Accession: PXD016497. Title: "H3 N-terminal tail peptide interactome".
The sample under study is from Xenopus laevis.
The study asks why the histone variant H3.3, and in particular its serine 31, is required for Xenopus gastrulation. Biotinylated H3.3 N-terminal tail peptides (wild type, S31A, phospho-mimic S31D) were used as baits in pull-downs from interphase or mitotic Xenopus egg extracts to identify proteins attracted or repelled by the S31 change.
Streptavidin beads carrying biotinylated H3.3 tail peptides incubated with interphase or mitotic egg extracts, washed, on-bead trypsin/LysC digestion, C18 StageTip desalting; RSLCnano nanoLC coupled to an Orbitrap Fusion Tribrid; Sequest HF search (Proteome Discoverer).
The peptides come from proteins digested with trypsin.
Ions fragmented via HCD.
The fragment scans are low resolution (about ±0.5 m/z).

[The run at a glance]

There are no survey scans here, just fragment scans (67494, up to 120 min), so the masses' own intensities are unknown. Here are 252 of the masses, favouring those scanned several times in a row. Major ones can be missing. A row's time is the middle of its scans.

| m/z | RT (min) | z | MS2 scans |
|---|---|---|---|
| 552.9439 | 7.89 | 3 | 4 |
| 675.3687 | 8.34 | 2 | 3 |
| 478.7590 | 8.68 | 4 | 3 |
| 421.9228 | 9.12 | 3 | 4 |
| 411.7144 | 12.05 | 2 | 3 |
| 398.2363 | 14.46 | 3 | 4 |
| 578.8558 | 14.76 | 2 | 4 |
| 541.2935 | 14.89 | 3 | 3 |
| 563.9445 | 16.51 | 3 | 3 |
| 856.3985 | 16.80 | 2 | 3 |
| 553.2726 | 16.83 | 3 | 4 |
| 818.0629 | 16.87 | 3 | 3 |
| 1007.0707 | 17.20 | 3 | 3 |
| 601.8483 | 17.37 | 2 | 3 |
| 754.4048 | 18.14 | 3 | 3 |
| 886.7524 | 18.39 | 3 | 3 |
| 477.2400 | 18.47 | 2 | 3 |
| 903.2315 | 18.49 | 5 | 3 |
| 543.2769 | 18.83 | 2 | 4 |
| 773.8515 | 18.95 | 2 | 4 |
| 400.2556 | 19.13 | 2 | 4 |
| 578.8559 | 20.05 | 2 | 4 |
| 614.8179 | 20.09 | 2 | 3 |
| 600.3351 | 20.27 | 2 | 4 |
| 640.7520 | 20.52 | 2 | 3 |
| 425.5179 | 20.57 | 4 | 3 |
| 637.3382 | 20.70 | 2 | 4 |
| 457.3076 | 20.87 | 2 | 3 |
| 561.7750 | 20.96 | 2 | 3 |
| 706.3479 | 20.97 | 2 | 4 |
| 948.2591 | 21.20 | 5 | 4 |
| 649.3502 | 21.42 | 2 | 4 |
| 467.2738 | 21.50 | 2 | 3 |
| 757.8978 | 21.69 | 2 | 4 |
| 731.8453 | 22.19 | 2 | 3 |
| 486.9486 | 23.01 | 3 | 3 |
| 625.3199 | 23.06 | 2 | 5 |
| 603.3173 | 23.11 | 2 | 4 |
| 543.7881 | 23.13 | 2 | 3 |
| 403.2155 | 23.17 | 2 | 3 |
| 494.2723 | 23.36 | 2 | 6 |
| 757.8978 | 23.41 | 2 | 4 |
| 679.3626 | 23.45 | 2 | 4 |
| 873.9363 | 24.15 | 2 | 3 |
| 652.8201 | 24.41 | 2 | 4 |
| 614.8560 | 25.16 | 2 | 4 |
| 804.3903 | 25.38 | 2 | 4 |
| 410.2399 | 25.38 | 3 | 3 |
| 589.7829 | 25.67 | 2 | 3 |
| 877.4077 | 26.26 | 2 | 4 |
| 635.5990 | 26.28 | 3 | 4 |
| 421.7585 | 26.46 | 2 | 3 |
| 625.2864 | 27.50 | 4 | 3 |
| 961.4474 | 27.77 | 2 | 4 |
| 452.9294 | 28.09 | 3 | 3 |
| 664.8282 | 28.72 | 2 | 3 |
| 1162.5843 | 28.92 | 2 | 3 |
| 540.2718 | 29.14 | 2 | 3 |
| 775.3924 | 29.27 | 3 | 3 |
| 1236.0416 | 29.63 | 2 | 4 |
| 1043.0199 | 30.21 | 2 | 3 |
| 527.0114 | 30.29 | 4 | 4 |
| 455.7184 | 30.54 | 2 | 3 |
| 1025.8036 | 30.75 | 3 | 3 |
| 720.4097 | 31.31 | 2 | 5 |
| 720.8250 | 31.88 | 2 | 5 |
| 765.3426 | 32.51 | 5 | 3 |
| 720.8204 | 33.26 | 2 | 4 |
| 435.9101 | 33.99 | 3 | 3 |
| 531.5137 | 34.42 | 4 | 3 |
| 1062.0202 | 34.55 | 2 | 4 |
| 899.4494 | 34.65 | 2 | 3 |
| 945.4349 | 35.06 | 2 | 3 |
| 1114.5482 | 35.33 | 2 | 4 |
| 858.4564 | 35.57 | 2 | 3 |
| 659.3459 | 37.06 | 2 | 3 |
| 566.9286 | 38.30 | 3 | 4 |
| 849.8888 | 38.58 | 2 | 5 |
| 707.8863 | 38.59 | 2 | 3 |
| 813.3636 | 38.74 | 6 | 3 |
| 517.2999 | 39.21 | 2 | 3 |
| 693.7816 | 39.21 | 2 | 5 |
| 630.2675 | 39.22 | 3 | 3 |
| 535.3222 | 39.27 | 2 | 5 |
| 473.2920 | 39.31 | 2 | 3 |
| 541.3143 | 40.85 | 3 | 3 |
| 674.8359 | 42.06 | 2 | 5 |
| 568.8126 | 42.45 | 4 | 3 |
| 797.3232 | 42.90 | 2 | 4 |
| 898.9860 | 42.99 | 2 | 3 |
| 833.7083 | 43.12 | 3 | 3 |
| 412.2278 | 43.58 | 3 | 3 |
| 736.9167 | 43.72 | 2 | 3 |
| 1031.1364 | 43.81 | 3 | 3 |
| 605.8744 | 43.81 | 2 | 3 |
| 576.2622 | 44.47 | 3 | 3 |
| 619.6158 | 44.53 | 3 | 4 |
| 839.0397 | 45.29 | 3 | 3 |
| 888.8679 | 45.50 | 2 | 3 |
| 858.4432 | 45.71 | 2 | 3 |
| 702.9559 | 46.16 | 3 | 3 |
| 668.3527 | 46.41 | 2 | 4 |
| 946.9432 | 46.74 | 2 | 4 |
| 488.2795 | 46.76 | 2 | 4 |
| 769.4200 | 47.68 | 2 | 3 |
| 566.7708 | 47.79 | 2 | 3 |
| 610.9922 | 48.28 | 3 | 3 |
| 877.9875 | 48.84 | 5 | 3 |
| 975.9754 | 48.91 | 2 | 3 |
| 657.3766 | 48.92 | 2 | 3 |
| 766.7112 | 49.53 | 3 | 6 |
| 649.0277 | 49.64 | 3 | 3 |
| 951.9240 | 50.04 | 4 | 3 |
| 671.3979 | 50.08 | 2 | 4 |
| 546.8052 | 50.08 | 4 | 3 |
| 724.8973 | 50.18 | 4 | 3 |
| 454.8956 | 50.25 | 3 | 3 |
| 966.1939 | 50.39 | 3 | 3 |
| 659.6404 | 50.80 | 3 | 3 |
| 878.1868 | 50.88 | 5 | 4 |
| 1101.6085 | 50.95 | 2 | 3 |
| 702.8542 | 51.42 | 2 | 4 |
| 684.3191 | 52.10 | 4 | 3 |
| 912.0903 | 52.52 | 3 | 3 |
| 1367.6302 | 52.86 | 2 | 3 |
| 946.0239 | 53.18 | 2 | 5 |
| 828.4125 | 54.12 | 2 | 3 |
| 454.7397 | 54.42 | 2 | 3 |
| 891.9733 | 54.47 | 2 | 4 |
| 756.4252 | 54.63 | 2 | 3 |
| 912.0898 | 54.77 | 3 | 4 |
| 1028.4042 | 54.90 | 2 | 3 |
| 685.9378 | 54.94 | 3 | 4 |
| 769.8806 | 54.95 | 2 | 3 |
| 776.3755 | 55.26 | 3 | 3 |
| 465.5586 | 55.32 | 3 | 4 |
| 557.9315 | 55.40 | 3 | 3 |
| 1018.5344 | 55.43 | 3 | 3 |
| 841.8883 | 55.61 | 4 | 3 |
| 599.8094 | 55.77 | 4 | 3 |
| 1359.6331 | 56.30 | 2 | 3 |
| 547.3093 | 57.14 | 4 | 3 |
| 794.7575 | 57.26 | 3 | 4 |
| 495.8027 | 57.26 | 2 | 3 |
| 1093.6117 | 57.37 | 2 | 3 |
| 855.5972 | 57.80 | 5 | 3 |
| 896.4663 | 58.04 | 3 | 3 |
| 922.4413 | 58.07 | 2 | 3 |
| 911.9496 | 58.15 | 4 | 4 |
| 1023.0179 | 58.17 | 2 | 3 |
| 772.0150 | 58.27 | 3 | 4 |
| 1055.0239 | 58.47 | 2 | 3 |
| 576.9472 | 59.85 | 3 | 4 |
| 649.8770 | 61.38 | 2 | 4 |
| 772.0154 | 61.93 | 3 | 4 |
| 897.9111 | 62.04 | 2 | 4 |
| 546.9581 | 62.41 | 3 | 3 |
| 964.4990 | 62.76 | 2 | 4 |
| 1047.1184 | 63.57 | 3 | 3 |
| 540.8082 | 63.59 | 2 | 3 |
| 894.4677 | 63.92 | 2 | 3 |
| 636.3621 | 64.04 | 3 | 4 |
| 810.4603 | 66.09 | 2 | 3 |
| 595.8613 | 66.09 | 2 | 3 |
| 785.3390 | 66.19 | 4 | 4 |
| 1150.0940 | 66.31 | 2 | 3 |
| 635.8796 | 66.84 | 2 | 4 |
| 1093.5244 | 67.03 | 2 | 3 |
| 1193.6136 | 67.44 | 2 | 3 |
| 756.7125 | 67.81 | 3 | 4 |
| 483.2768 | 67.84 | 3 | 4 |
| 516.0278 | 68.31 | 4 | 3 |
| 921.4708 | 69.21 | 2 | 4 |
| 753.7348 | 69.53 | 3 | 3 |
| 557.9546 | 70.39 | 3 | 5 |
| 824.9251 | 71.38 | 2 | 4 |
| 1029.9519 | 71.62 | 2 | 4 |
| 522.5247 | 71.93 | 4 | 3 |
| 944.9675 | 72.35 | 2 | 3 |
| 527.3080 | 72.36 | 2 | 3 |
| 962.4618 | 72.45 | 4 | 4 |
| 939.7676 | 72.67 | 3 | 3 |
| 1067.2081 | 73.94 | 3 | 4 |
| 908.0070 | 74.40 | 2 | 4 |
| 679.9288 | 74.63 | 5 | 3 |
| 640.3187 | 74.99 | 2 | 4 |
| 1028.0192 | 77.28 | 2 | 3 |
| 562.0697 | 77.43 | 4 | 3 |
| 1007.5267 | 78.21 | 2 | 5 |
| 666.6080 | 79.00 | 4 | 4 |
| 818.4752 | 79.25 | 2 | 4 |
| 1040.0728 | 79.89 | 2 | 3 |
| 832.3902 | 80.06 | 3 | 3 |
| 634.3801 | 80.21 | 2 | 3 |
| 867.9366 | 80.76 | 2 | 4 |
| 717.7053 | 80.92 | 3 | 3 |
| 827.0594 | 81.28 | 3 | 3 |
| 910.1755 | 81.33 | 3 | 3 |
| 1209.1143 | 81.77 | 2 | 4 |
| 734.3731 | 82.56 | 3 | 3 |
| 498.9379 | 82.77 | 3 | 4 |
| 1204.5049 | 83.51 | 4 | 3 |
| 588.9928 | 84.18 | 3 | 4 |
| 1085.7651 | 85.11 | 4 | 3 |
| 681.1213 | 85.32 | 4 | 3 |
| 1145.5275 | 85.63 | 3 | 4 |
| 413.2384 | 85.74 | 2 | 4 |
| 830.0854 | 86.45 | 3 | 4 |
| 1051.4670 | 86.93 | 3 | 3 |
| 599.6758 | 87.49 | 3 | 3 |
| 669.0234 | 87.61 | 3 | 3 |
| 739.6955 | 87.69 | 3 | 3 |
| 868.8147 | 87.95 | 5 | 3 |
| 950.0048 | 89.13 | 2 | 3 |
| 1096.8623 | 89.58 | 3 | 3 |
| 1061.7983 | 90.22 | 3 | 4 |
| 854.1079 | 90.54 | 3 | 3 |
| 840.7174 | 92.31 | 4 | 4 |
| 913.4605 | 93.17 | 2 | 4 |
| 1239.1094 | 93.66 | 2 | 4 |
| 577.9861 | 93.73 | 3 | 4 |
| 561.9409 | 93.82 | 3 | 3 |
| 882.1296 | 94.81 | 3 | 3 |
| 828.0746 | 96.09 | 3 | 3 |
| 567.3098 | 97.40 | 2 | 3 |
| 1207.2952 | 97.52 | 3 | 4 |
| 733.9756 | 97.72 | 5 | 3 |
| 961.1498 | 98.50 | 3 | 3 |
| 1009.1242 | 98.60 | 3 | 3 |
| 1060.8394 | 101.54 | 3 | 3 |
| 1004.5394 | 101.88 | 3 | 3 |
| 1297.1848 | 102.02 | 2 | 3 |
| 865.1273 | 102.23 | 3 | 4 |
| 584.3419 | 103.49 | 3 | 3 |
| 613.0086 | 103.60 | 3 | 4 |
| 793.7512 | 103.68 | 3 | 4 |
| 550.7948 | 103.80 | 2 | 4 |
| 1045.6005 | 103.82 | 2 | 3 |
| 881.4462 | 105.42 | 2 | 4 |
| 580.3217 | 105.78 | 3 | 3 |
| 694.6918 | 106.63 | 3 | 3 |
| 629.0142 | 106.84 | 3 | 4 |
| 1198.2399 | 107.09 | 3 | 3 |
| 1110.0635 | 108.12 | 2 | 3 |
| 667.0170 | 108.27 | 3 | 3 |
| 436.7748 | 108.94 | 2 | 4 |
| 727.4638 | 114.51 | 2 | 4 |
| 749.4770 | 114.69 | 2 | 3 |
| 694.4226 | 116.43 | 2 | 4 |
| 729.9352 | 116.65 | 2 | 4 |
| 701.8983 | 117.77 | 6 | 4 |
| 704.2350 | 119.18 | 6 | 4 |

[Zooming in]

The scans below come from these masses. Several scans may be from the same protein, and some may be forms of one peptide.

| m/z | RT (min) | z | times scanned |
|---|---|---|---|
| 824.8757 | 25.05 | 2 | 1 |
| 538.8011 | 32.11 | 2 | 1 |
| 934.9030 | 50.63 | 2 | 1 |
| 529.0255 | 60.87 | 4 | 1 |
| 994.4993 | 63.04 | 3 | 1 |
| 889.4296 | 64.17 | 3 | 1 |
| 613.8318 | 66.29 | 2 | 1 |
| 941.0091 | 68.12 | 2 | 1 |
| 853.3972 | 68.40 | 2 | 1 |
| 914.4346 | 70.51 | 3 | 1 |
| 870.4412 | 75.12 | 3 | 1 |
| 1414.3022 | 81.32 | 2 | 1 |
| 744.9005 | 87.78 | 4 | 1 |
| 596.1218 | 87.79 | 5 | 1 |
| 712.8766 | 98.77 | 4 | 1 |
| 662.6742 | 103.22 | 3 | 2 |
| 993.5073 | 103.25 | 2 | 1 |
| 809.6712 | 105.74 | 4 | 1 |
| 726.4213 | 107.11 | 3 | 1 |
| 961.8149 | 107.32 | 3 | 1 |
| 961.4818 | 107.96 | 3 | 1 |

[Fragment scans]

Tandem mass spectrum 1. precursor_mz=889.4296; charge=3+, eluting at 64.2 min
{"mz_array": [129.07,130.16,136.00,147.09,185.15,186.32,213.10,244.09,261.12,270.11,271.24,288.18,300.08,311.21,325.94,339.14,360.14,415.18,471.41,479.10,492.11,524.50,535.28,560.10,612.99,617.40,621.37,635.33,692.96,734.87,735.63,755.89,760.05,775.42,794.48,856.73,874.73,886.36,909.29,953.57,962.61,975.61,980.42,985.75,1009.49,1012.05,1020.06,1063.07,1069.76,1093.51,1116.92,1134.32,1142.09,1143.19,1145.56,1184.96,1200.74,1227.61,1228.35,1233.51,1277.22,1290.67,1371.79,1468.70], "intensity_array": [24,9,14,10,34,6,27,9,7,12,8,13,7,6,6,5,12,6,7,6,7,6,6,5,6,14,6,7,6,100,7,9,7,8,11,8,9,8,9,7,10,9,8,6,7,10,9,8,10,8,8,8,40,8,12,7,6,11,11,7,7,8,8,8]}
Annotation:
m/z 147.09: y1 +K
m/z 261.12: y2 +N
m/z 794.48: y6
m/z 909.29: y7 +D
m/z 1233.51: y10 +PQV
m/z 617.40: y10++
m/z 1290.67: y11 +G
m/z 962.61: y16++
m/z 1020.06: y17++ +D
m/z 1093.51: y18++ +F
m/z 1142.09: y19++ +P
m/z 1227.61: y21++ +GN
m/z 1277.22: y22++ +V
m/z 213.10: b2 +IV
m/z 270.11: b3 +G
m/z 129.07: y1-H2O
m/z 244.09: y2-NH3
m/z 953.57: y16-H2O++
m/z 185.15: a2
Putative peptide: IVGNPFDFKTEQGPQVDEEQFNK
Confidence: 99%
From: aldehyde dehydrogenase (NAD(+)) (aldh2.L, Q6DCT5)

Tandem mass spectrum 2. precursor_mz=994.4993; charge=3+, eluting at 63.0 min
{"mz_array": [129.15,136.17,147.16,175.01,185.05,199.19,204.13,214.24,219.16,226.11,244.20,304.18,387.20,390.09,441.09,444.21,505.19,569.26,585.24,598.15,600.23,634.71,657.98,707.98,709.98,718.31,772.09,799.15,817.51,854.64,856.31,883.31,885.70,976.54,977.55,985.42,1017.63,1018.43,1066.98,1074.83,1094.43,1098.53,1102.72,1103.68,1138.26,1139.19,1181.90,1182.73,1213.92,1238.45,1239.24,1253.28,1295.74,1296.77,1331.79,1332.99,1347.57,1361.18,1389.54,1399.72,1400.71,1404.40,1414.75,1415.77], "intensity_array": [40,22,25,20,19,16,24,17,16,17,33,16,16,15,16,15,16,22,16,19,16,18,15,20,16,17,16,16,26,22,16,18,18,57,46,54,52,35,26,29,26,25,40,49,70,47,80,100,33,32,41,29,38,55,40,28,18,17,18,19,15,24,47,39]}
Annotation:
m/z 147.16: y1 +K
m/z 817.51: y7
m/z 1414.75: y12
m/z 707.98: y12++
m/z 772.09: y13++ +K
m/z 1017.63: y17++
m/z 1066.98: y18++ +V
m/z 1102.72: y19++ +A
m/z 1138.26: y20++ +A
m/z 1181.90: y21++ +S
m/z 1238.45: y22++ +L
m/z 175.01: b2 +SS
m/z 505.19: b6
m/z 129.15: y1-H2O
m/z 600.23: b7-H2O
m/z 204.13: a3
m/z 390.09: b5 or y3
m/z 1295.74: y23++ or b25++
m/z 1415.77: y12 isotope
Putative peptide: SSGSADLSAAVSFQEKPSINWASLRENK isolated at M+2
Confidence: 90%
From: RNA helicase (ddx43.L, A0A8J1KNZ3)

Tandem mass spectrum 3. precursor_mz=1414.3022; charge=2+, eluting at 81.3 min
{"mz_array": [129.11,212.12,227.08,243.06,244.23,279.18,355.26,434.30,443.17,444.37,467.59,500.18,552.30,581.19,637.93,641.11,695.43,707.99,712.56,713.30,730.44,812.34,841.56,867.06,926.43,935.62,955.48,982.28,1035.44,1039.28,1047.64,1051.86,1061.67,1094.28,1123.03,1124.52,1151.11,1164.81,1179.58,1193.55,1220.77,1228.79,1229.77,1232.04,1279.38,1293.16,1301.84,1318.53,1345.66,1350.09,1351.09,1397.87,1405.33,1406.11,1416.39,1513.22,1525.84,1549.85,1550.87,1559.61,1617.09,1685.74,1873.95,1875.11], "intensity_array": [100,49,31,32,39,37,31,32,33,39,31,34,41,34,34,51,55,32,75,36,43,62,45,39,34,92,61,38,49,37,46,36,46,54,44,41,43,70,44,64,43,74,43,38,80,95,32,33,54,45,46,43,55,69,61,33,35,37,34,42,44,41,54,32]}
Annotation:
m/z 244.23: y2 +PK
m/z 443.17: y4 +AQ
m/z 926.43: y9
m/z 1549.85: y14
m/z 1873.95: y17 +PVK
m/z 1164.81: y21++
m/z 1350.09: y24++ +IKE
m/z 243.06: b2 +EI
m/z 500.18: b4 +KE
m/z 712.56: b6 +VI
m/z 841.56: b7 +E
m/z 129.11: y1-H2O
m/z 695.43: b6-NH3
m/z 1051.86: b9 or b18++
m/z 1405.33: parent-H2O++
m/z 1550.87: y14 isotope
m/z 1875.11: y17 isotope
Putative peptide: EIKEVIELPVKHPELFEALGIAQPK
Confidence: 99%
From: a variant or close relative of 26S proteasome regulatory subunit 8 (psmc5, P46470)

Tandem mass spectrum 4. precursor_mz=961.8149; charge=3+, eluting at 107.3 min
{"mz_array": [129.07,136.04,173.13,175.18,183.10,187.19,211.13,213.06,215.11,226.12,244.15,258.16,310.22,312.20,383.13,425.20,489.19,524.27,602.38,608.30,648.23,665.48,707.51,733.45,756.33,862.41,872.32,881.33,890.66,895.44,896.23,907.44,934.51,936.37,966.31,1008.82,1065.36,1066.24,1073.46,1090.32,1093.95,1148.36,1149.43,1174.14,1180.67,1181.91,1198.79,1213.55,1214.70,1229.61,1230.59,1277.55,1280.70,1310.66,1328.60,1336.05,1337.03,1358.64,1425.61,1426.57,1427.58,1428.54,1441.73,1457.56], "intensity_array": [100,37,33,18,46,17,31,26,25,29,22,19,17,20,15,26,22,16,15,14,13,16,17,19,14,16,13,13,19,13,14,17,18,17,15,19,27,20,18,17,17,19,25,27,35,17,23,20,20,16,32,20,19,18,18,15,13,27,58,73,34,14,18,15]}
Annotation:
m/z 489.19: y5
m/z 602.38: y6 +I
m/z 733.45: y7 +M
m/z 862.41: y8 +E
m/z 1213.55: y11 +STY
m/z 1328.60: y12 +D
m/z 1425.61: y13 +P
m/z 1229.61: y22++
m/z 215.11: b2 +VD
m/z 312.20: b3 +P
m/z 425.20: b4 +L
m/z 524.27: b5 +V
m/z 1230.59: b11
m/z 1358.64: b12 +K
m/z 129.07: y1-H2O
m/z 244.15: y2-H2O
m/z 136.04: imm Y
m/z 1214.70: y11 isotope
Putative peptide: VDPLVSLMM[Oxidation]VEKVPDSTYEMIGGLDK isolated at M+1
Confidence: 50%
Competing matches: VDPLVSLM[Oxidation]MVEKVPDSTYEMIGGLDK isolated at M+1 (confidence 50%)
Localization is not certain.
From: 26S proteasome regulatory subunit 8 (psmc5, P46470)

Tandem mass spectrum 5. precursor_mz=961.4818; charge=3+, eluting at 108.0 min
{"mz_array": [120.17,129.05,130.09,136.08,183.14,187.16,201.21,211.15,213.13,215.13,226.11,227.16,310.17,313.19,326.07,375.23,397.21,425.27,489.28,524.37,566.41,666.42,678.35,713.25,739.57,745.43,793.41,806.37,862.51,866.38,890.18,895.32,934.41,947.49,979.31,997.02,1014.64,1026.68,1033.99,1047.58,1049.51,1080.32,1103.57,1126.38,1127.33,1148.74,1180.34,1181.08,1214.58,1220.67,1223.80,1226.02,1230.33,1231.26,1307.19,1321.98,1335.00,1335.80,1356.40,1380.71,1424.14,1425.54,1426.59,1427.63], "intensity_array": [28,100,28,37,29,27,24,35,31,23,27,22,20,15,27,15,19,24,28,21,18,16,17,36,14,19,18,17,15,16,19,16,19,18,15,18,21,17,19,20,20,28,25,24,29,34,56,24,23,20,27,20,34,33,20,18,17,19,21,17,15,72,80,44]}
Annotation:
m/z 375.23: y3 +LDK
m/z 489.28: y5 +GG
m/z 862.51: y8 +EMI
m/z 1126.38: y10 +TY
m/z 1425.54: y13 +PDS
m/z 713.25: y13++
m/z 1014.64: y18++
m/z 1080.32: y19++ +M
m/z 1180.34: y21++ +SL
m/z 1335.00: y24++ +PLV
m/z 890.18: y24+++
m/z 215.13: b2 +VD
m/z 425.27: b4 +PL
m/z 213.13: b4++
m/z 524.37: b5 +V
m/z 1226.02: b22++
m/z 129.05: y1-H2O
m/z 1220.67: y22-H2O++
m/z 187.16: a2
m/z 397.21: a4
m/z 136.08: imm Y
m/z 1426.59: y13 isotope
Putative peptide: VDPLVSLMM[Oxidation]VEKVPDSTYEMIGGLDK
Confidence: 65%
Competing matches: VDPLVSLM[Oxidation]MVEKVPDSTYEMIGGLDK (confidence 25%)
Localization is not certain.
From: 26S proteasome regulatory subunit 8 (psmc5, P46470)

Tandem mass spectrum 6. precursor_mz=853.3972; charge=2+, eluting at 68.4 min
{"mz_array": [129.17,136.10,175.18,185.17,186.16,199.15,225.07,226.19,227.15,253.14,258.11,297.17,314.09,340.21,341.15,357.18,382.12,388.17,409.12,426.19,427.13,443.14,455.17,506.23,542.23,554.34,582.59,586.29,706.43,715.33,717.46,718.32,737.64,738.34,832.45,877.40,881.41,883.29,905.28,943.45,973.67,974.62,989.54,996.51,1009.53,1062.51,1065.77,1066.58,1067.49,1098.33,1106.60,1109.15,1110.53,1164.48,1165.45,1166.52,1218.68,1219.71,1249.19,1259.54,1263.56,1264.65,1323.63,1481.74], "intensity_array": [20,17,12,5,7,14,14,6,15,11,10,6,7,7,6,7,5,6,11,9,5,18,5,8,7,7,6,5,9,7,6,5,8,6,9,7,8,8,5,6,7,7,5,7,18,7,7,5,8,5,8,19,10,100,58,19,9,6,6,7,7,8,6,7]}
Annotation:
m/z 175.18: y1 +R
m/z 506.23: y4 +MAE
m/z 881.41: y7 +LFD
m/z 1164.48: y10 +PGE
m/z 1263.56: y11 +V
m/z 186.16: b2 +AN
m/z 314.09: b3 +Q
m/z 443.14: b4 +E
m/z 542.23: b5 +V
m/z 357.18: y3-H2O
m/z 297.17: b3-NH3
m/z 426.19: b4-NH3
m/z 1165.45: y10 isotope
Putative peptide: ANQEVPGELFDMAER
Confidence: 99%
From: RNA helicase (ddx43.L, A0A8J1KNZ3)

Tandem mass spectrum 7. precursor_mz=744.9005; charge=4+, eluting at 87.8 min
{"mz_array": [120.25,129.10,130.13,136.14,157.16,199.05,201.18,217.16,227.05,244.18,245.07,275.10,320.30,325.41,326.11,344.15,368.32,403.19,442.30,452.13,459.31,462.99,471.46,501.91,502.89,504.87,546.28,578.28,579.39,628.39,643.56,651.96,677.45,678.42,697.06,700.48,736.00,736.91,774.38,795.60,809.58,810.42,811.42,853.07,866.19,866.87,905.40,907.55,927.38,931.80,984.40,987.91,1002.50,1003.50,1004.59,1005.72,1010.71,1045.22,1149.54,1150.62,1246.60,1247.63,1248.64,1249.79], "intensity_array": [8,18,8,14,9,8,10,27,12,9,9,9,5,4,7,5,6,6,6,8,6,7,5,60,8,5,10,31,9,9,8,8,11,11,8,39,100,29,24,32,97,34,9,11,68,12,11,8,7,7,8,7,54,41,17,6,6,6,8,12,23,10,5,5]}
Annotation:
m/z 275.10: y2 +KK
m/z 459.31: y4 +AL
m/z 546.28: y5 +S
m/z 677.45: y6 +M
m/z 905.40: y8 +EV
m/z 1002.50: y9 +P
m/z 501.91: y9++
m/z 1149.54: y10 +F
m/z 1246.60: y11 +P
m/z 578.28: b5
m/z 774.38: b7 +PV
m/z 504.87: b9++ +PH
m/z 700.48: b12++ +FED
m/z 736.00: b13++ +A
m/z 809.58: b14++ +F
m/z 866.19: b15++ +L
m/z 987.91: b17++ +PF
m/z 1150.62: b20++ +PEV
m/z 442.30: y4-NH3
m/z 129.10: a1 or y1-H2O
m/z 579.39: b5 isotope
m/z 1003.50: y9 isotope
m/z 1247.63: y11 isotope
Putative peptide: RPIPNPVPHFEDAFLPFPEVMSALKK
Confidence: 99%
From: RNA helicase (ddx43.L, A0A8J1KNZ3)

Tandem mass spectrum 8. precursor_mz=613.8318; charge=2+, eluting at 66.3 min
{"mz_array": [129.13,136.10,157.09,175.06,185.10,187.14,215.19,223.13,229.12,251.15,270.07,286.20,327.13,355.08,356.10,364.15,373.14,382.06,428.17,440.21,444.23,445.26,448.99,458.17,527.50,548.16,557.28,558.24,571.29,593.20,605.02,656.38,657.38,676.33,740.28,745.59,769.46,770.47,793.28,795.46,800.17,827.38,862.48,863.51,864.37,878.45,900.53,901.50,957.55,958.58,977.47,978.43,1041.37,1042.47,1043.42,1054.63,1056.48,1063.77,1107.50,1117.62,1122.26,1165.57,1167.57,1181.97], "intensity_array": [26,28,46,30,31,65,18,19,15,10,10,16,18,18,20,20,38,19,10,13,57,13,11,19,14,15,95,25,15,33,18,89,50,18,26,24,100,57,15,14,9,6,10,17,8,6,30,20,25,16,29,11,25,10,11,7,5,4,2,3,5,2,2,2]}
Annotation:
m/z 175.06: y1 +R
m/z 373.14: y3 +PT
m/z 444.23: y4 +A
m/z 557.28: y5 +L
m/z 656.38: y6 +V
m/z 769.46: y7 +L
m/z 900.53: y8 +M
m/z 957.55: y9 +G
m/z 1054.63: y10 +P
m/z 270.07: b3 +DGP
m/z 327.13: b4 +G
m/z 458.17: b5 +M
m/z 571.29: b6 +L
m/z 157.09: y1-H2O
m/z 355.08: y3-H2O
m/z 356.10: y3-NH3
m/z 440.21: b5-H2O
m/z 605.02: parent-H2O++
m/z 445.26: y4 isotope
m/z 558.24: y5 isotope
m/z 657.38: y6 isotope
m/z 770.47: y7 isotope
m/z 901.50: y8 isotope
m/z 958.58: y9 isotope
Putative peptide: DGPGMLVLAPTR
Confidence: 99%
From: RNA helicase (ddx43.L, A0A8J1KNZ3)

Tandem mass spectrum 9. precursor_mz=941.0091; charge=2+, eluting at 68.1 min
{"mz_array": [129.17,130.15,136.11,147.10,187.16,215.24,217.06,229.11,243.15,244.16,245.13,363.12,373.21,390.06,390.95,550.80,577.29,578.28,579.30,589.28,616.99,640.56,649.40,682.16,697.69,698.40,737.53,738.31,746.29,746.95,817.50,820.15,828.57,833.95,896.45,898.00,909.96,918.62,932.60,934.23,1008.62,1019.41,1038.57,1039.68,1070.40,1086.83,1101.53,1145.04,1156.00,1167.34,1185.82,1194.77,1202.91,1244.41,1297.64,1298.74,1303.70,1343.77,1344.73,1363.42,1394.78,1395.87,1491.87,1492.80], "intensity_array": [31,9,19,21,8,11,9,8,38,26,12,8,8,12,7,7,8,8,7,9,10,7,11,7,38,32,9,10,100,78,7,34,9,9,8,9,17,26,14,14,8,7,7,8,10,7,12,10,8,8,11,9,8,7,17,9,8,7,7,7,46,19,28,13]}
Annotation:
m/z 147.10: y1 +K
m/z 373.21: y3 +IL
m/z 828.57: y7
m/z 1297.64: y11
m/z 649.40: y11++
m/z 1394.78: y12 +P
m/z 1491.87: y13 +P
m/z 746.29: y13++
m/z 820.15: y14++ +F
m/z 243.15: b2 +IE
m/z 390.06: b3 +F
m/z 129.17: y1-H2O
m/z 737.53: y13-H2O++
m/z 215.24: a2
m/z 896.45: a8
m/z 697.69: y12++ or b12++
m/z 1298.74: y11 isotope
m/z 1395.87: y12 isotope
m/z 1492.80: y13 isotope
Putative peptide: IEFPPPNEEARLDILK
Confidence: 99%
From: 26S proteasome regulatory subunit 8 (psmc5, P46470)

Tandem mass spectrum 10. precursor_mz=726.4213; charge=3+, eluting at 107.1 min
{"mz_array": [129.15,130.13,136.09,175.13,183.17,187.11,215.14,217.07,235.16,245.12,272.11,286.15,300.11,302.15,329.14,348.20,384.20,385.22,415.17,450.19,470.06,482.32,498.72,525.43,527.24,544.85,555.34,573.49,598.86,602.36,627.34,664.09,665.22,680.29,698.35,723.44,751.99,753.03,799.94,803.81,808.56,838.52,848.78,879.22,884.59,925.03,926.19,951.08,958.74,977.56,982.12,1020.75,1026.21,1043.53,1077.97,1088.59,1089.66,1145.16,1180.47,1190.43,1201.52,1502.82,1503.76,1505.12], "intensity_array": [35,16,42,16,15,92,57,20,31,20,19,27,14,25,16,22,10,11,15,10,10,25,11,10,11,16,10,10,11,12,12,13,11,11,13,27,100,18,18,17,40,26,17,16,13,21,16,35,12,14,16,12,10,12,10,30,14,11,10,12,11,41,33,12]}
Annotation:
m/z 175.13: y1 +R
m/z 272.11: y2 +P
m/z 385.22: y3 +I
m/z 482.32: y4 +P
m/z 723.44: y6 +LQ
m/z 838.52: y7 +D
m/z 1088.59: y9 +HL
m/z 544.85: y9++
m/z 1502.82: y13
m/z 751.99: y13++
m/z 808.56: y14++ +L
m/z 982.12: y17++ +AYL
m/z 215.14: b2 +TL
m/z 286.15: b3 +A
m/z 848.78: b15++
m/z 187.11: a2
m/z 136.09: imm Y
m/z 1503.76: y13 isotope
Putative peptide: TLAYLLPGFIHLDLQPIPR
Confidence: 99%
From: RNA helicase (ddx43.L, A0A8J1KNZ3)

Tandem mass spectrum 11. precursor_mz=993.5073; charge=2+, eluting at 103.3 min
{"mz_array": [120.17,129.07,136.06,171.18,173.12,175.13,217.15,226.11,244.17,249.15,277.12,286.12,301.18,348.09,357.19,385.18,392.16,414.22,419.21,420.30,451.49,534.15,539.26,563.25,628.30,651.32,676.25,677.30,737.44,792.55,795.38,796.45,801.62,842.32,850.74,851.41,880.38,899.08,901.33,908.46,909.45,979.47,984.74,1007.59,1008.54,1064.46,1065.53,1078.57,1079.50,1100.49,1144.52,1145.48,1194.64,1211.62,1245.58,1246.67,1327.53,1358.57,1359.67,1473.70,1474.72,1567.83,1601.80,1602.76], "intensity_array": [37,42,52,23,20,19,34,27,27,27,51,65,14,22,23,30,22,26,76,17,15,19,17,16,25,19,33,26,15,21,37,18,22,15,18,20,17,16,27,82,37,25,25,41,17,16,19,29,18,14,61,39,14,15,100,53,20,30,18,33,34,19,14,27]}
Annotation:
m/z 175.13: y1 +R
m/z 419.21: y3 +FP
m/z 534.15: y4 +D
m/z 795.38: y6 +NF
m/z 908.46: y7 +L
m/z 1007.59: y8 +V
m/z 1144.52: y9 +H
m/z 1245.58: y10 +T
m/z 1358.57: y11 +I
m/z 1473.70: y12 +D
m/z 737.44: y12++
m/z 1601.80: y13 +Q
m/z 801.62: y13++
m/z 851.41: y14++ +V
m/z 171.18: b2 +GL
m/z 286.12: b3 +D
m/z 385.18: b4 +V
m/z 628.30: b6 +QD
m/z 842.32: b8 +IT
m/z 979.47: b9 +H
m/z 1078.57: b10 +V
m/z 1567.83: b14
m/z 792.55: y13-H2O++
m/z 357.19: a4
m/z 984.74: parent-H2O++
m/z 120.17: imm F
m/z 420.30: y3 isotope
m/z 796.45: y6 isotope
m/z 909.45: y7 isotope
m/z 1008.54: y8 isotope
m/z 1079.50: b10 isotope
m/z 1145.48: y9 isotope
m/z 1246.67: y10 isotope
m/z 1359.67: y11 isotope
m/z 1474.72: y12 isotope
Putative peptide: GLDVQDITHVLNFDFPR
Confidence: 99%
From: RNA helicase (ddx43.L, A0A8J1KNZ3)

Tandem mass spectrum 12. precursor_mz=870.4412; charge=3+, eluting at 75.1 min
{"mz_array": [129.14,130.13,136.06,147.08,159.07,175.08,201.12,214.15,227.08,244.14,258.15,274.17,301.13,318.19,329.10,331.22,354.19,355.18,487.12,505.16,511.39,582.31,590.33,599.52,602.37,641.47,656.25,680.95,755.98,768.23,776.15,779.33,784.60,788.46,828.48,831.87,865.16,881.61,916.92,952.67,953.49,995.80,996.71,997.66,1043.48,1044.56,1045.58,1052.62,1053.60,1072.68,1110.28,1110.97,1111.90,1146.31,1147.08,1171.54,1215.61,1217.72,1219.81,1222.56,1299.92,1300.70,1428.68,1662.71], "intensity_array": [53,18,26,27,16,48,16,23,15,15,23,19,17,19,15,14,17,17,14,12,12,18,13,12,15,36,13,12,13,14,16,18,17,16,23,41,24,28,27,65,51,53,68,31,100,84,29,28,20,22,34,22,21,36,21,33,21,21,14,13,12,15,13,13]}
Annotation:
m/z 175.08: y1 +R
m/z 1043.48: y9
m/z 1171.54: y10 +K
m/z 1300.70: y11 +E
m/z 1428.68: y12 +Q
m/z 788.46: y13++ +F
m/z 881.61: y15++ +VS
m/z 916.92: y16++ +A
m/z 952.67: y17++ +A
m/z 995.80: y18++ +S
m/z 1052.62: y19++ +L
m/z 1110.28: y20++ +D
m/z 505.16: b6
m/z 776.15: b9 +LSA
m/z 779.33: y13-H2O++
m/z 214.15: b3-H2O
m/z 301.13: b4-H2O
m/z 487.12: b6-H2O
m/z 147.08: a2
m/z 831.87: y14++ or b17++
m/z 1217.72: b24++ or y23++
m/z 1662.71: b17 or y14
m/z 159.07: imm W
m/z 1044.56: y9 isotope
Putative peptide: SSGSADLSAAVSFQEKPSINWASLR isolated at M+1
Confidence: 99%
From: RNA helicase (ddx43.L, A0A8J1KNZ3)

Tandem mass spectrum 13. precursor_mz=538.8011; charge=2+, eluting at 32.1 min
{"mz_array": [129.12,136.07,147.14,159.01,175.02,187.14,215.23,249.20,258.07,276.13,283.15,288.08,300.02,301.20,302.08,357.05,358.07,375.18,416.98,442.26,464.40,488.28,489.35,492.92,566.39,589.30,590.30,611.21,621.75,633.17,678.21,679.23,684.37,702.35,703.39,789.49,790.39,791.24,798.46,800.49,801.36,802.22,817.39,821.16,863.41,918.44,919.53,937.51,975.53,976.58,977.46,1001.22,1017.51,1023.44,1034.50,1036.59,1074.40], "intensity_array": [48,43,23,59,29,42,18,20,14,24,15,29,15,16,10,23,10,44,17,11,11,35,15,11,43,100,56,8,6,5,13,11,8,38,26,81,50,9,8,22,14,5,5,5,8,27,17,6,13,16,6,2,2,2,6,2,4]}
Annotation:
m/z 175.02: y1 +R
m/z 276.13: y2 +T
m/z 375.18: y3 +V
m/z 488.28: y4 +L
m/z 589.30: y5 +T
m/z 789.49: y7 +SI
m/z 918.44: y8 +E
m/z 975.53: y9 +G
m/z 159.01: b2 +TG
m/z 288.08: b3 +E
m/z 258.07: y2-H2O
m/z 357.05: b4-H2O
m/z 684.37: b7-H2O or y6-H2O
m/z 702.35: y6 or b7
m/z 489.35: y4 isotope
m/z 790.39: y7 isotope
m/z 919.53: y8 isotope
Putative peptide: TGESITLVTR
Confidence: 99%
From: RNA helicase (ddx43.L, A0A8J1KNZ3)

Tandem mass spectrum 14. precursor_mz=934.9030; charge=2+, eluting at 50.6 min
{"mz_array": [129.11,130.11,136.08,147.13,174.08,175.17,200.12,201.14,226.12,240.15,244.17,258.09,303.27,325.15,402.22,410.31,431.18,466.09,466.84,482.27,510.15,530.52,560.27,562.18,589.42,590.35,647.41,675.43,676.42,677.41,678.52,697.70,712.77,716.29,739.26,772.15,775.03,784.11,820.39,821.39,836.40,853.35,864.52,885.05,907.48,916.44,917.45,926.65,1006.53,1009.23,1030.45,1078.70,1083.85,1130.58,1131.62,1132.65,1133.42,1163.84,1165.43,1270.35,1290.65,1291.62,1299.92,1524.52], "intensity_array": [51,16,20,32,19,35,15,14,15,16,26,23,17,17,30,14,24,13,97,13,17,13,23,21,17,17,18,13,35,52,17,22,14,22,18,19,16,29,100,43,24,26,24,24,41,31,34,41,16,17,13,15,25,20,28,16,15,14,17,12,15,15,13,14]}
Annotation:
m/z 175.17: y1 +R
m/z 560.27: y6
m/z 716.29: y7 +R
m/z 402.22: y8++ +S
m/z 466.84: y9++ +E
m/z 784.11: y14++
m/z 174.08: b1 +[Acetyl]-M
m/z 303.27: b2 +E
m/z 431.18: b3 +Q
m/z 562.18: b4 +M
m/z 1524.52: b13
m/z 1030.45: y10-NH3
m/z 1290.65: y12-NH3
m/z 1291.62: y12-NH3 isotope
Putative peptide: [Acetyl]-MEQMEMDESRGGTGLR
Confidence: 95%
From: 26S proteasome regulatory subunit 8 (psmc5, P46470)

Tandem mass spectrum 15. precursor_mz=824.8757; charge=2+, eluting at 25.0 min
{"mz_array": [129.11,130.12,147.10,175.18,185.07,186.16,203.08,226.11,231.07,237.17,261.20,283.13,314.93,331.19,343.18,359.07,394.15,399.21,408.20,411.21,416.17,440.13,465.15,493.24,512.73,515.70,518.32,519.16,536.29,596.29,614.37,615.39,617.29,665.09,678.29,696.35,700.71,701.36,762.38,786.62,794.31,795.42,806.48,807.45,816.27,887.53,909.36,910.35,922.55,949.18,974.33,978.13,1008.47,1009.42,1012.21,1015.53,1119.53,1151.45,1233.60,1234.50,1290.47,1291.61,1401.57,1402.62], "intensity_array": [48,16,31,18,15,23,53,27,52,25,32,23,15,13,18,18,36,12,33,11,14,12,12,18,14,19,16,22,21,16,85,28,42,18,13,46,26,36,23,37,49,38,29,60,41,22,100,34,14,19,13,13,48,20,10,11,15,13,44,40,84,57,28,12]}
Against scan 1, the neutral mass is about 1017.53 Da lighter. Recurring here: that scan's y1, y2, y6, y7, y10, y10++ and y11.
Annotation:
m/z 147.10: y1 +K
m/z 261.20: y2 +N
m/z 408.20: y3 +F
m/z 536.29: y4 +Q
m/z 794.31: y6 +EE
m/z 909.36: y7 +D
m/z 1008.47: y8 +V
m/z 1233.60: y10 +PQ
m/z 617.29: y10++
m/z 1290.47: y11 +G
m/z 231.07: b2 +TE
m/z 359.07: b3 +Q
m/z 416.17: b4 +G
m/z 129.11: y1-H2O
m/z 518.32: y4-H2O
m/z 519.16: y4-NH3
m/z 1119.53: y9-NH3
m/z 1401.57: y12-NH3
m/z 399.21: b4-NH3
m/z 203.08: a2
m/z 331.19: a3
m/z 816.27: parent-H2O++
m/z 910.35: y7 isotope
m/z 1009.42: y8 isotope
m/z 1234.50: y10 isotope
m/z 1291.61: y11 isotope
m/z 1402.62: y12-NH3 isotope
Putative peptide: TEQGPQVDEEQFNK
Confidence: 99%
From: aldehyde dehydrogenase (NAD(+)) (aldh2.L, Q6DCT5)

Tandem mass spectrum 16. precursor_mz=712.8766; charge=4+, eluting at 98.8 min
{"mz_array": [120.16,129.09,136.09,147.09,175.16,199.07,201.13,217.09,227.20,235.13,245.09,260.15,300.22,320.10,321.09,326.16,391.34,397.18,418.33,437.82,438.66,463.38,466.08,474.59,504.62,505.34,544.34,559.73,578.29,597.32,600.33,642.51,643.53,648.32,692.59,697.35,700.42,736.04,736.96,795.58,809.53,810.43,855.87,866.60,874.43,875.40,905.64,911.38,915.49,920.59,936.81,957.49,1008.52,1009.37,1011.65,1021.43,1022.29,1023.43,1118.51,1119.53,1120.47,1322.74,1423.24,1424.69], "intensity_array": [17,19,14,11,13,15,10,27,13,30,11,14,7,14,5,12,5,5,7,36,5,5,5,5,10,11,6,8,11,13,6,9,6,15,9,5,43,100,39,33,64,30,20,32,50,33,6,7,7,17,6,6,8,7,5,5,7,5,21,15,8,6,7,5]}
Against scan 7, this peptide measures about 128.10 Da lighter. Recurring here: scan 7's b5, b9++, b12++, b13++ and b14++. Shifted by that mass, divided by the ion's charge: that scan's y2 to 147.09 (y1 here), y5 to 418.33 (y4 here), y9 to 874.43 (y8 here), y9++ to 437.82 (y8++ here), y10 to 1021.43 (y9 here).
Annotation:
m/z 147.09: y1 +K
m/z 260.15: y2 +L
m/z 418.33: y4 +SA
m/z 648.32: y6 +VM
m/z 874.43: y8 +PE
m/z 437.82: y8++
m/z 1021.43: y9 +F
m/z 1118.51: y10 +P
m/z 559.73: y10++
m/z 692.59: y18+++
m/z 578.29: b5
m/z 1008.52: b9
m/z 504.62: b9++
m/z 700.42: b12++ +FED
m/z 736.04: b13++ +A
m/z 809.53: b14++ +F
m/z 905.64: b16-H2O++
m/z 129.09: a1 or y1-H2O
m/z 120.16: imm F
m/z 875.40: y8 isotope
m/z 1009.37: b9 isotope
m/z 1119.53: y10 isotope
Putative peptide: RPIPNPVPHFEDAFLPFPEVMSALK
Confidence: 99%
From: RNA helicase (ddx43.L, A0A8J1KNZ3)

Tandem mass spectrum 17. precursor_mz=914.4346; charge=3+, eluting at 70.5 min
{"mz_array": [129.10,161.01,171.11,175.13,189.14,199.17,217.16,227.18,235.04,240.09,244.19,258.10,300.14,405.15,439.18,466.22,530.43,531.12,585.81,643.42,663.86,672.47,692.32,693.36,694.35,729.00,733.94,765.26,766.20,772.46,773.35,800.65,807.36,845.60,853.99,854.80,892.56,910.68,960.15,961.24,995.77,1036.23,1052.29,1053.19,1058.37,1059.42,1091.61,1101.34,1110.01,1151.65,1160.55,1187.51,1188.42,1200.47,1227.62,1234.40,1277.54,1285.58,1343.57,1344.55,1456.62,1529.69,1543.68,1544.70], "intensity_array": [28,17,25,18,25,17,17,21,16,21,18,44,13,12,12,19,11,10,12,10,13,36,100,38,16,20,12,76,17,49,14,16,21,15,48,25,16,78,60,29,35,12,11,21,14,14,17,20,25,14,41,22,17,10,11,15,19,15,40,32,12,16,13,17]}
Annotation:
m/z 175.13: y1 +R
m/z 466.22: y4 +SGF
m/z 692.32: y6 +PE
m/z 807.36: y7 +D
m/z 1058.37: y9 +NH
m/z 1187.51: y10 +E
m/z 1343.57: y12 +GV
m/z 672.47: y12++
m/z 1456.62: y13 +I
m/z 729.00: y13++
m/z 1543.68: y14 +S
m/z 772.46: y14++
m/z 853.99: y15++ +Y
m/z 910.68: y16++ +L
m/z 960.15: y17++ +V
m/z 995.77: y18++ +A
m/z 1110.01: y20++ +NN
m/z 1277.54: y23++ +SFT
m/z 189.14: b2 +ST
m/z 1285.58: b12
m/z 643.42: b12++
m/z 171.11: b2-H2O
m/z 258.10: b3-H2O
m/z 405.15: b4-H2O
m/z 161.01: a2
m/z 693.36: y6 isotope
m/z 1188.42: y10 isotope
m/z 1344.55: y12 isotope
Putative peptide: STSFTNNAVLYSIGVENHDPESGFR
Confidence: 99%
From: Polynucleotide 5'-hydroxyl-kinase NOL9 (nol9.L, A0A974CGE4)

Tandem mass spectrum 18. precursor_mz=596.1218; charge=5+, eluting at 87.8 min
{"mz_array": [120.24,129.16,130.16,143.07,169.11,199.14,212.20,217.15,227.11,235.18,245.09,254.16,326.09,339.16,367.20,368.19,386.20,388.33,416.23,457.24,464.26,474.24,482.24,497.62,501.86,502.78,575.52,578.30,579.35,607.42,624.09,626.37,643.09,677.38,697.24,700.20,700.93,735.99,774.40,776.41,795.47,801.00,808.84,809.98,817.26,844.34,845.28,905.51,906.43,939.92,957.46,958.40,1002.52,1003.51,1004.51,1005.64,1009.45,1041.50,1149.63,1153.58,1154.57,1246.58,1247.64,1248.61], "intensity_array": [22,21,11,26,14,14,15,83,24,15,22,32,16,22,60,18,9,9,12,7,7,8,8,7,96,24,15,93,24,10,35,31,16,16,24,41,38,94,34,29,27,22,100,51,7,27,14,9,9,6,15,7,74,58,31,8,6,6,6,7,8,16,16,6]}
Same neutral mass as scan 7, in a different charge state and at about the same time. Shared peaks include that scan's b12++, b13++, y6, y8, y9, y9++, y10 and y11.
Annotation:
m/z 388.33: y3 +LKK
m/z 677.38: y6 +MSA
m/z 776.41: y7 +V
m/z 905.51: y8 +E
m/z 1002.52: y9 +P
m/z 501.86: y9++
m/z 1149.63: y10 +F
m/z 575.52: y10++
m/z 1246.58: y11 +P
m/z 624.09: y11++
m/z 254.16: b2 +RP
m/z 367.20: b3 +I
m/z 464.26: b4 +P
m/z 578.30: b5 +N
m/z 774.40: b7 +PV
m/z 643.09: b11++
m/z 700.20: b12++ +D
m/z 735.99: b13++ +A
m/z 129.16: a1 or y1-H2O
m/z 339.16: a3 or y6++
m/z 368.19: b3 isotope
m/z 579.35: b5 isotope
m/z 1003.51: y9 isotope
Putative peptide: RPIPNPVPHFEDAFLPFPEVMSALKK
Confidence: 99%
From: RNA helicase (ddx43.L, A0A8J1KNZ3)

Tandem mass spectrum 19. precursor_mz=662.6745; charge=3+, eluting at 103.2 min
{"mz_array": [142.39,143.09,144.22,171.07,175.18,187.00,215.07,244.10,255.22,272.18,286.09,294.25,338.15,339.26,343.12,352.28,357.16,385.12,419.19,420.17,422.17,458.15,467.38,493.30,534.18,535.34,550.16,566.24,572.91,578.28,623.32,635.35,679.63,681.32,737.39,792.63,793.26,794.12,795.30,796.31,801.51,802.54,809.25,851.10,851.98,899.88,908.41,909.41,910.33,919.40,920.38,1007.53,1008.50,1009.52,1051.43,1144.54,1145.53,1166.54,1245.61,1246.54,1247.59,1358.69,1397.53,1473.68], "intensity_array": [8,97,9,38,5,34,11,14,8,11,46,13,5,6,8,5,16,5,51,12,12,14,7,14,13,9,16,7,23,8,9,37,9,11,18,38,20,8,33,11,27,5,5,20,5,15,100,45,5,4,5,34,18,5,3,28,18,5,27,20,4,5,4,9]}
Same neutral mass as scan 11, at another charge and at about the same time. Recurring here: scan 11's y8, y9, y10, y11, y12, y12++, y13++ and y14++.
Annotation:
m/z 175.18: y1 +R
m/z 272.18: y2 +P
m/z 419.19: y3 +F
m/z 534.18: y4 +D
m/z 681.32: y5 +F
m/z 795.30: y6 +N
m/z 908.41: y7 +L
m/z 1007.53: y8 +V
m/z 1144.54: y9 +H
m/z 572.91: y9++
m/z 1245.61: y10 +T
m/z 623.32: y10++
m/z 1358.69: y11 +I
m/z 679.63: y11++
m/z 1473.68: y12 +D
m/z 737.39: y12++
m/z 801.51: y13++ +Q
m/z 851.10: y14++ +V
m/z 171.07: b2 +GL
m/z 286.09: b3 +D
m/z 385.12: b4 +V
m/z 422.17: b8++
m/z 143.09: a2
m/z 357.16: a4
m/z 899.88: y15-NH3++ or y15-H2O++
m/z 420.17: y3 isotope
m/z 796.31: y6 isotope
m/z 909.41: y7 isotope
m/z 1008.50: y8 isotope
m/z 1145.53: y9 isotope
m/z 1246.54: y10 isotope
Putative peptide: GLDVQDITHVLNFDFPR
Confidence: 99%
From: RNA helicase (ddx43.L, A0A8J1KNZ3)

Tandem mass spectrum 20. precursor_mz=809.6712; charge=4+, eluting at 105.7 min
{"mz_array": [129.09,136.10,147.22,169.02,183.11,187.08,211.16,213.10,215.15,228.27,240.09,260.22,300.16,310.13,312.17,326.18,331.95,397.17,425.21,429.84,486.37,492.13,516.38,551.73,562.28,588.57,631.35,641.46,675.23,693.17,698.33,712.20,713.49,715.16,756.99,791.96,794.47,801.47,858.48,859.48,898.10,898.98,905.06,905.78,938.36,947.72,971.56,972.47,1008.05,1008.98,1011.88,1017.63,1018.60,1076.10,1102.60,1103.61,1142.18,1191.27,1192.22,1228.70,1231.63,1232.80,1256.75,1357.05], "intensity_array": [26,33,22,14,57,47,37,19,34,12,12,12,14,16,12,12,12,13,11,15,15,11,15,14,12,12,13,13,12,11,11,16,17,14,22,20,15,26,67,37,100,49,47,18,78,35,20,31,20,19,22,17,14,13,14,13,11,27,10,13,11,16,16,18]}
Annotation:
m/z 147.22: y1 +K
m/z 260.22: y2 +I
m/z 516.38: y4 +KQ
m/z 631.35: y5 +D
m/z 801.47: y7 +GL
m/z 858.48: y8 +G
m/z 429.84: y8++
m/z 971.56: y9 +I
m/z 486.37: y9++
m/z 1102.60: y10 +M
m/z 1231.63: y11 +E
m/z 791.96: y14++ +STY
m/z 898.10: y16++ +PD
m/z 947.72: y17++ +V
m/z 1011.88: y18++ +K
m/z 1076.10: y19++ +E
m/z 1191.27: y21++ +MV
m/z 794.47: y21+++
m/z 1256.75: y22++ +M
m/z 1357.05: y24++ +SL
m/z 905.06: y24+++
m/z 1008.05: y27+++ +PLV
m/z 215.15: b2 +VD
m/z 312.17: b3 +P
m/z 425.21: b4 +L
m/z 129.09: y1-H2O
m/z 187.08: a2
m/z 136.10: imm Y
m/z 859.48: y8 isotope
m/z 1103.61: y10 isotope
Putative peptide: VDPLVSLMMVEKVPDSTYEMIGGLDKQIK
Confidence: 99%
From: 26S proteasome regulatory subunit 8 (psmc5, P46470)

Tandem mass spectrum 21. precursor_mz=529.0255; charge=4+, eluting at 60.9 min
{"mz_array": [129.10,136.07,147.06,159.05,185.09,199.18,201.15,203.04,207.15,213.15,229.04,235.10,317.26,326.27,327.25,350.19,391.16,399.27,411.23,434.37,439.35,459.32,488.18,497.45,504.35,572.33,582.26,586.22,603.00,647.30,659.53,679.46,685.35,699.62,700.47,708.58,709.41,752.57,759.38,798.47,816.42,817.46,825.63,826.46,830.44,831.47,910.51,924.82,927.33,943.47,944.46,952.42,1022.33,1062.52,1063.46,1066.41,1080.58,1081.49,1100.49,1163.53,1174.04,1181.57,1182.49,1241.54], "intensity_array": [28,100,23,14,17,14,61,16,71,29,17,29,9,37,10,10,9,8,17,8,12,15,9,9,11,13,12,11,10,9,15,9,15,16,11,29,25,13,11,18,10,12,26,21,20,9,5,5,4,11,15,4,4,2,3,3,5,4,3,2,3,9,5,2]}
Annotation:
m/z 147.06: y1 +K
m/z 317.26: y3 +GL
m/z 759.38: y7
m/z 943.47: y9 +SP
m/z 1080.58: y10 +H
m/z 1181.57: y11 +T
m/z 708.58: y13++ +PH
m/z 825.63: y15++ +FS
m/z 235.10: b2 +AY
m/z 350.19: b3 +D
m/z 927.33: b17++
m/z 129.10: y1-H2O
m/z 1062.52: y10-H2O
m/z 1163.53: y11-H2O
m/z 699.62: y13-H2O++
m/z 207.15: a2
m/z 136.07: imm Y
m/z 1081.49: y10 isotope
m/z 1182.49: y11 isotope
Putative peptide: AYDLFSPHTHSPLSIEGLK isolated at M+1
Confidence: 99%
From: Polynucleotide 5'-hydroxyl-kinase NOL9 (nol9.L, A0A974CGE4)

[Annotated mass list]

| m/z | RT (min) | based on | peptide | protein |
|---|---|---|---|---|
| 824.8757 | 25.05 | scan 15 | TEQGPQVDEEQFNK | aldh2.L |
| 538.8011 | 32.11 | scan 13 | TGESITLVTR | ddx43.L |
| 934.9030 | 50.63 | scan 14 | [Acetyl]-MEQMEMDESRGGTGLR | psmc5 |
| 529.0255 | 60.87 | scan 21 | AYDLFSPHTHSPLSIEGLK isolated at M+1 | nol9.L |
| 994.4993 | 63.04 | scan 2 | SSGSADLSAAVSFQEKPSINWASLRENK isolated at M+2 | ddx43.L |
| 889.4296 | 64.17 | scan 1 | IVGNPFDFKTEQGPQVDEEQFNK | aldh2.L |
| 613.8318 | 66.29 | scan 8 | DGPGMLVLAPTR | ddx43.L |
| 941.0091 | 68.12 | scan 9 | IEFPPPNEEARLDILK | psmc5 |
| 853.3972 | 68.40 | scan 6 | ANQEVPGELFDMAER | ddx43.L |
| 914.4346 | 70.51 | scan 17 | STSFTNNAVLYSIGVENHDPESGFR | nol9.L |
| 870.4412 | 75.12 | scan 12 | SSGSADLSAAVSFQEKPSINWASLR isolated at M+1 | ddx43.L |
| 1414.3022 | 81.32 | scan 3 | EIKEVIELPVKHPELFEALGIAQPK | a variant or close relative of psmc5 |
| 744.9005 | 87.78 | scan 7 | RPIPNPVPHFEDAFLPFPEVMSALKK | ddx43.L |
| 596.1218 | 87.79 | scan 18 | RPIPNPVPHFEDAFLPFPEVMSALKK | ddx43.L |
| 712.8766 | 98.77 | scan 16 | RPIPNPVPHFEDAFLPFPEVMSALK | ddx43.L |
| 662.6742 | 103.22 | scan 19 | GLDVQDITHVLNFDFPR | ddx43.L |
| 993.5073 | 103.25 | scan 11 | GLDVQDITHVLNFDFPR | ddx43.L |
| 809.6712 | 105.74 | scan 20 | VDPLVSLMMVEKVPDSTYEMIGGLDKQIK | psmc5 |
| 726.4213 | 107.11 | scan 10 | TLAYLLPGFIHLDLQPIPR | ddx43.L |
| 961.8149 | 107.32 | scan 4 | VDPLVSLMM[Oxidation]VEKVPDSTYEMIGGLDK isolated at M+1 (site uncertain) | psmc5 |
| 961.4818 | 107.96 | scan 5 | VDPLVSLMM[Oxidation]VEKVPDSTYEMIGGLDK (site uncertain) | psmc5 |

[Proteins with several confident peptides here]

- Scans 1 and 15: 2 peptides of aldehyde dehydrogenase (NAD(+)) (aldh2.L, Q6DCT5). These scans cover residues 351-373 of its 521 residues.
- Scans 2, 6, 7, 8, 10, 11, 12, 13, 16, 18 and 19: 9 peptides of RNA helicase (ddx43.L, A0A8J1KNZ3). These scans cover residues 170-197, 250-275, 309-327, 331-342, 566-582, 600-609 and 625-639 of its 664 residues.
- Scans 3, 4, 5, 9, 14 and 20: 5 peptides of 26S proteasome regulatory subunit 8 (psmc5, P46470) or of its close relatives.
- Scans 17 and 21: 2 peptides of Polynucleotide 5'-hydroxyl-kinase NOL9 (nol9.L, A0A974CGE4). These scans cover residues 110-128 and 201-225 of its 638 residues.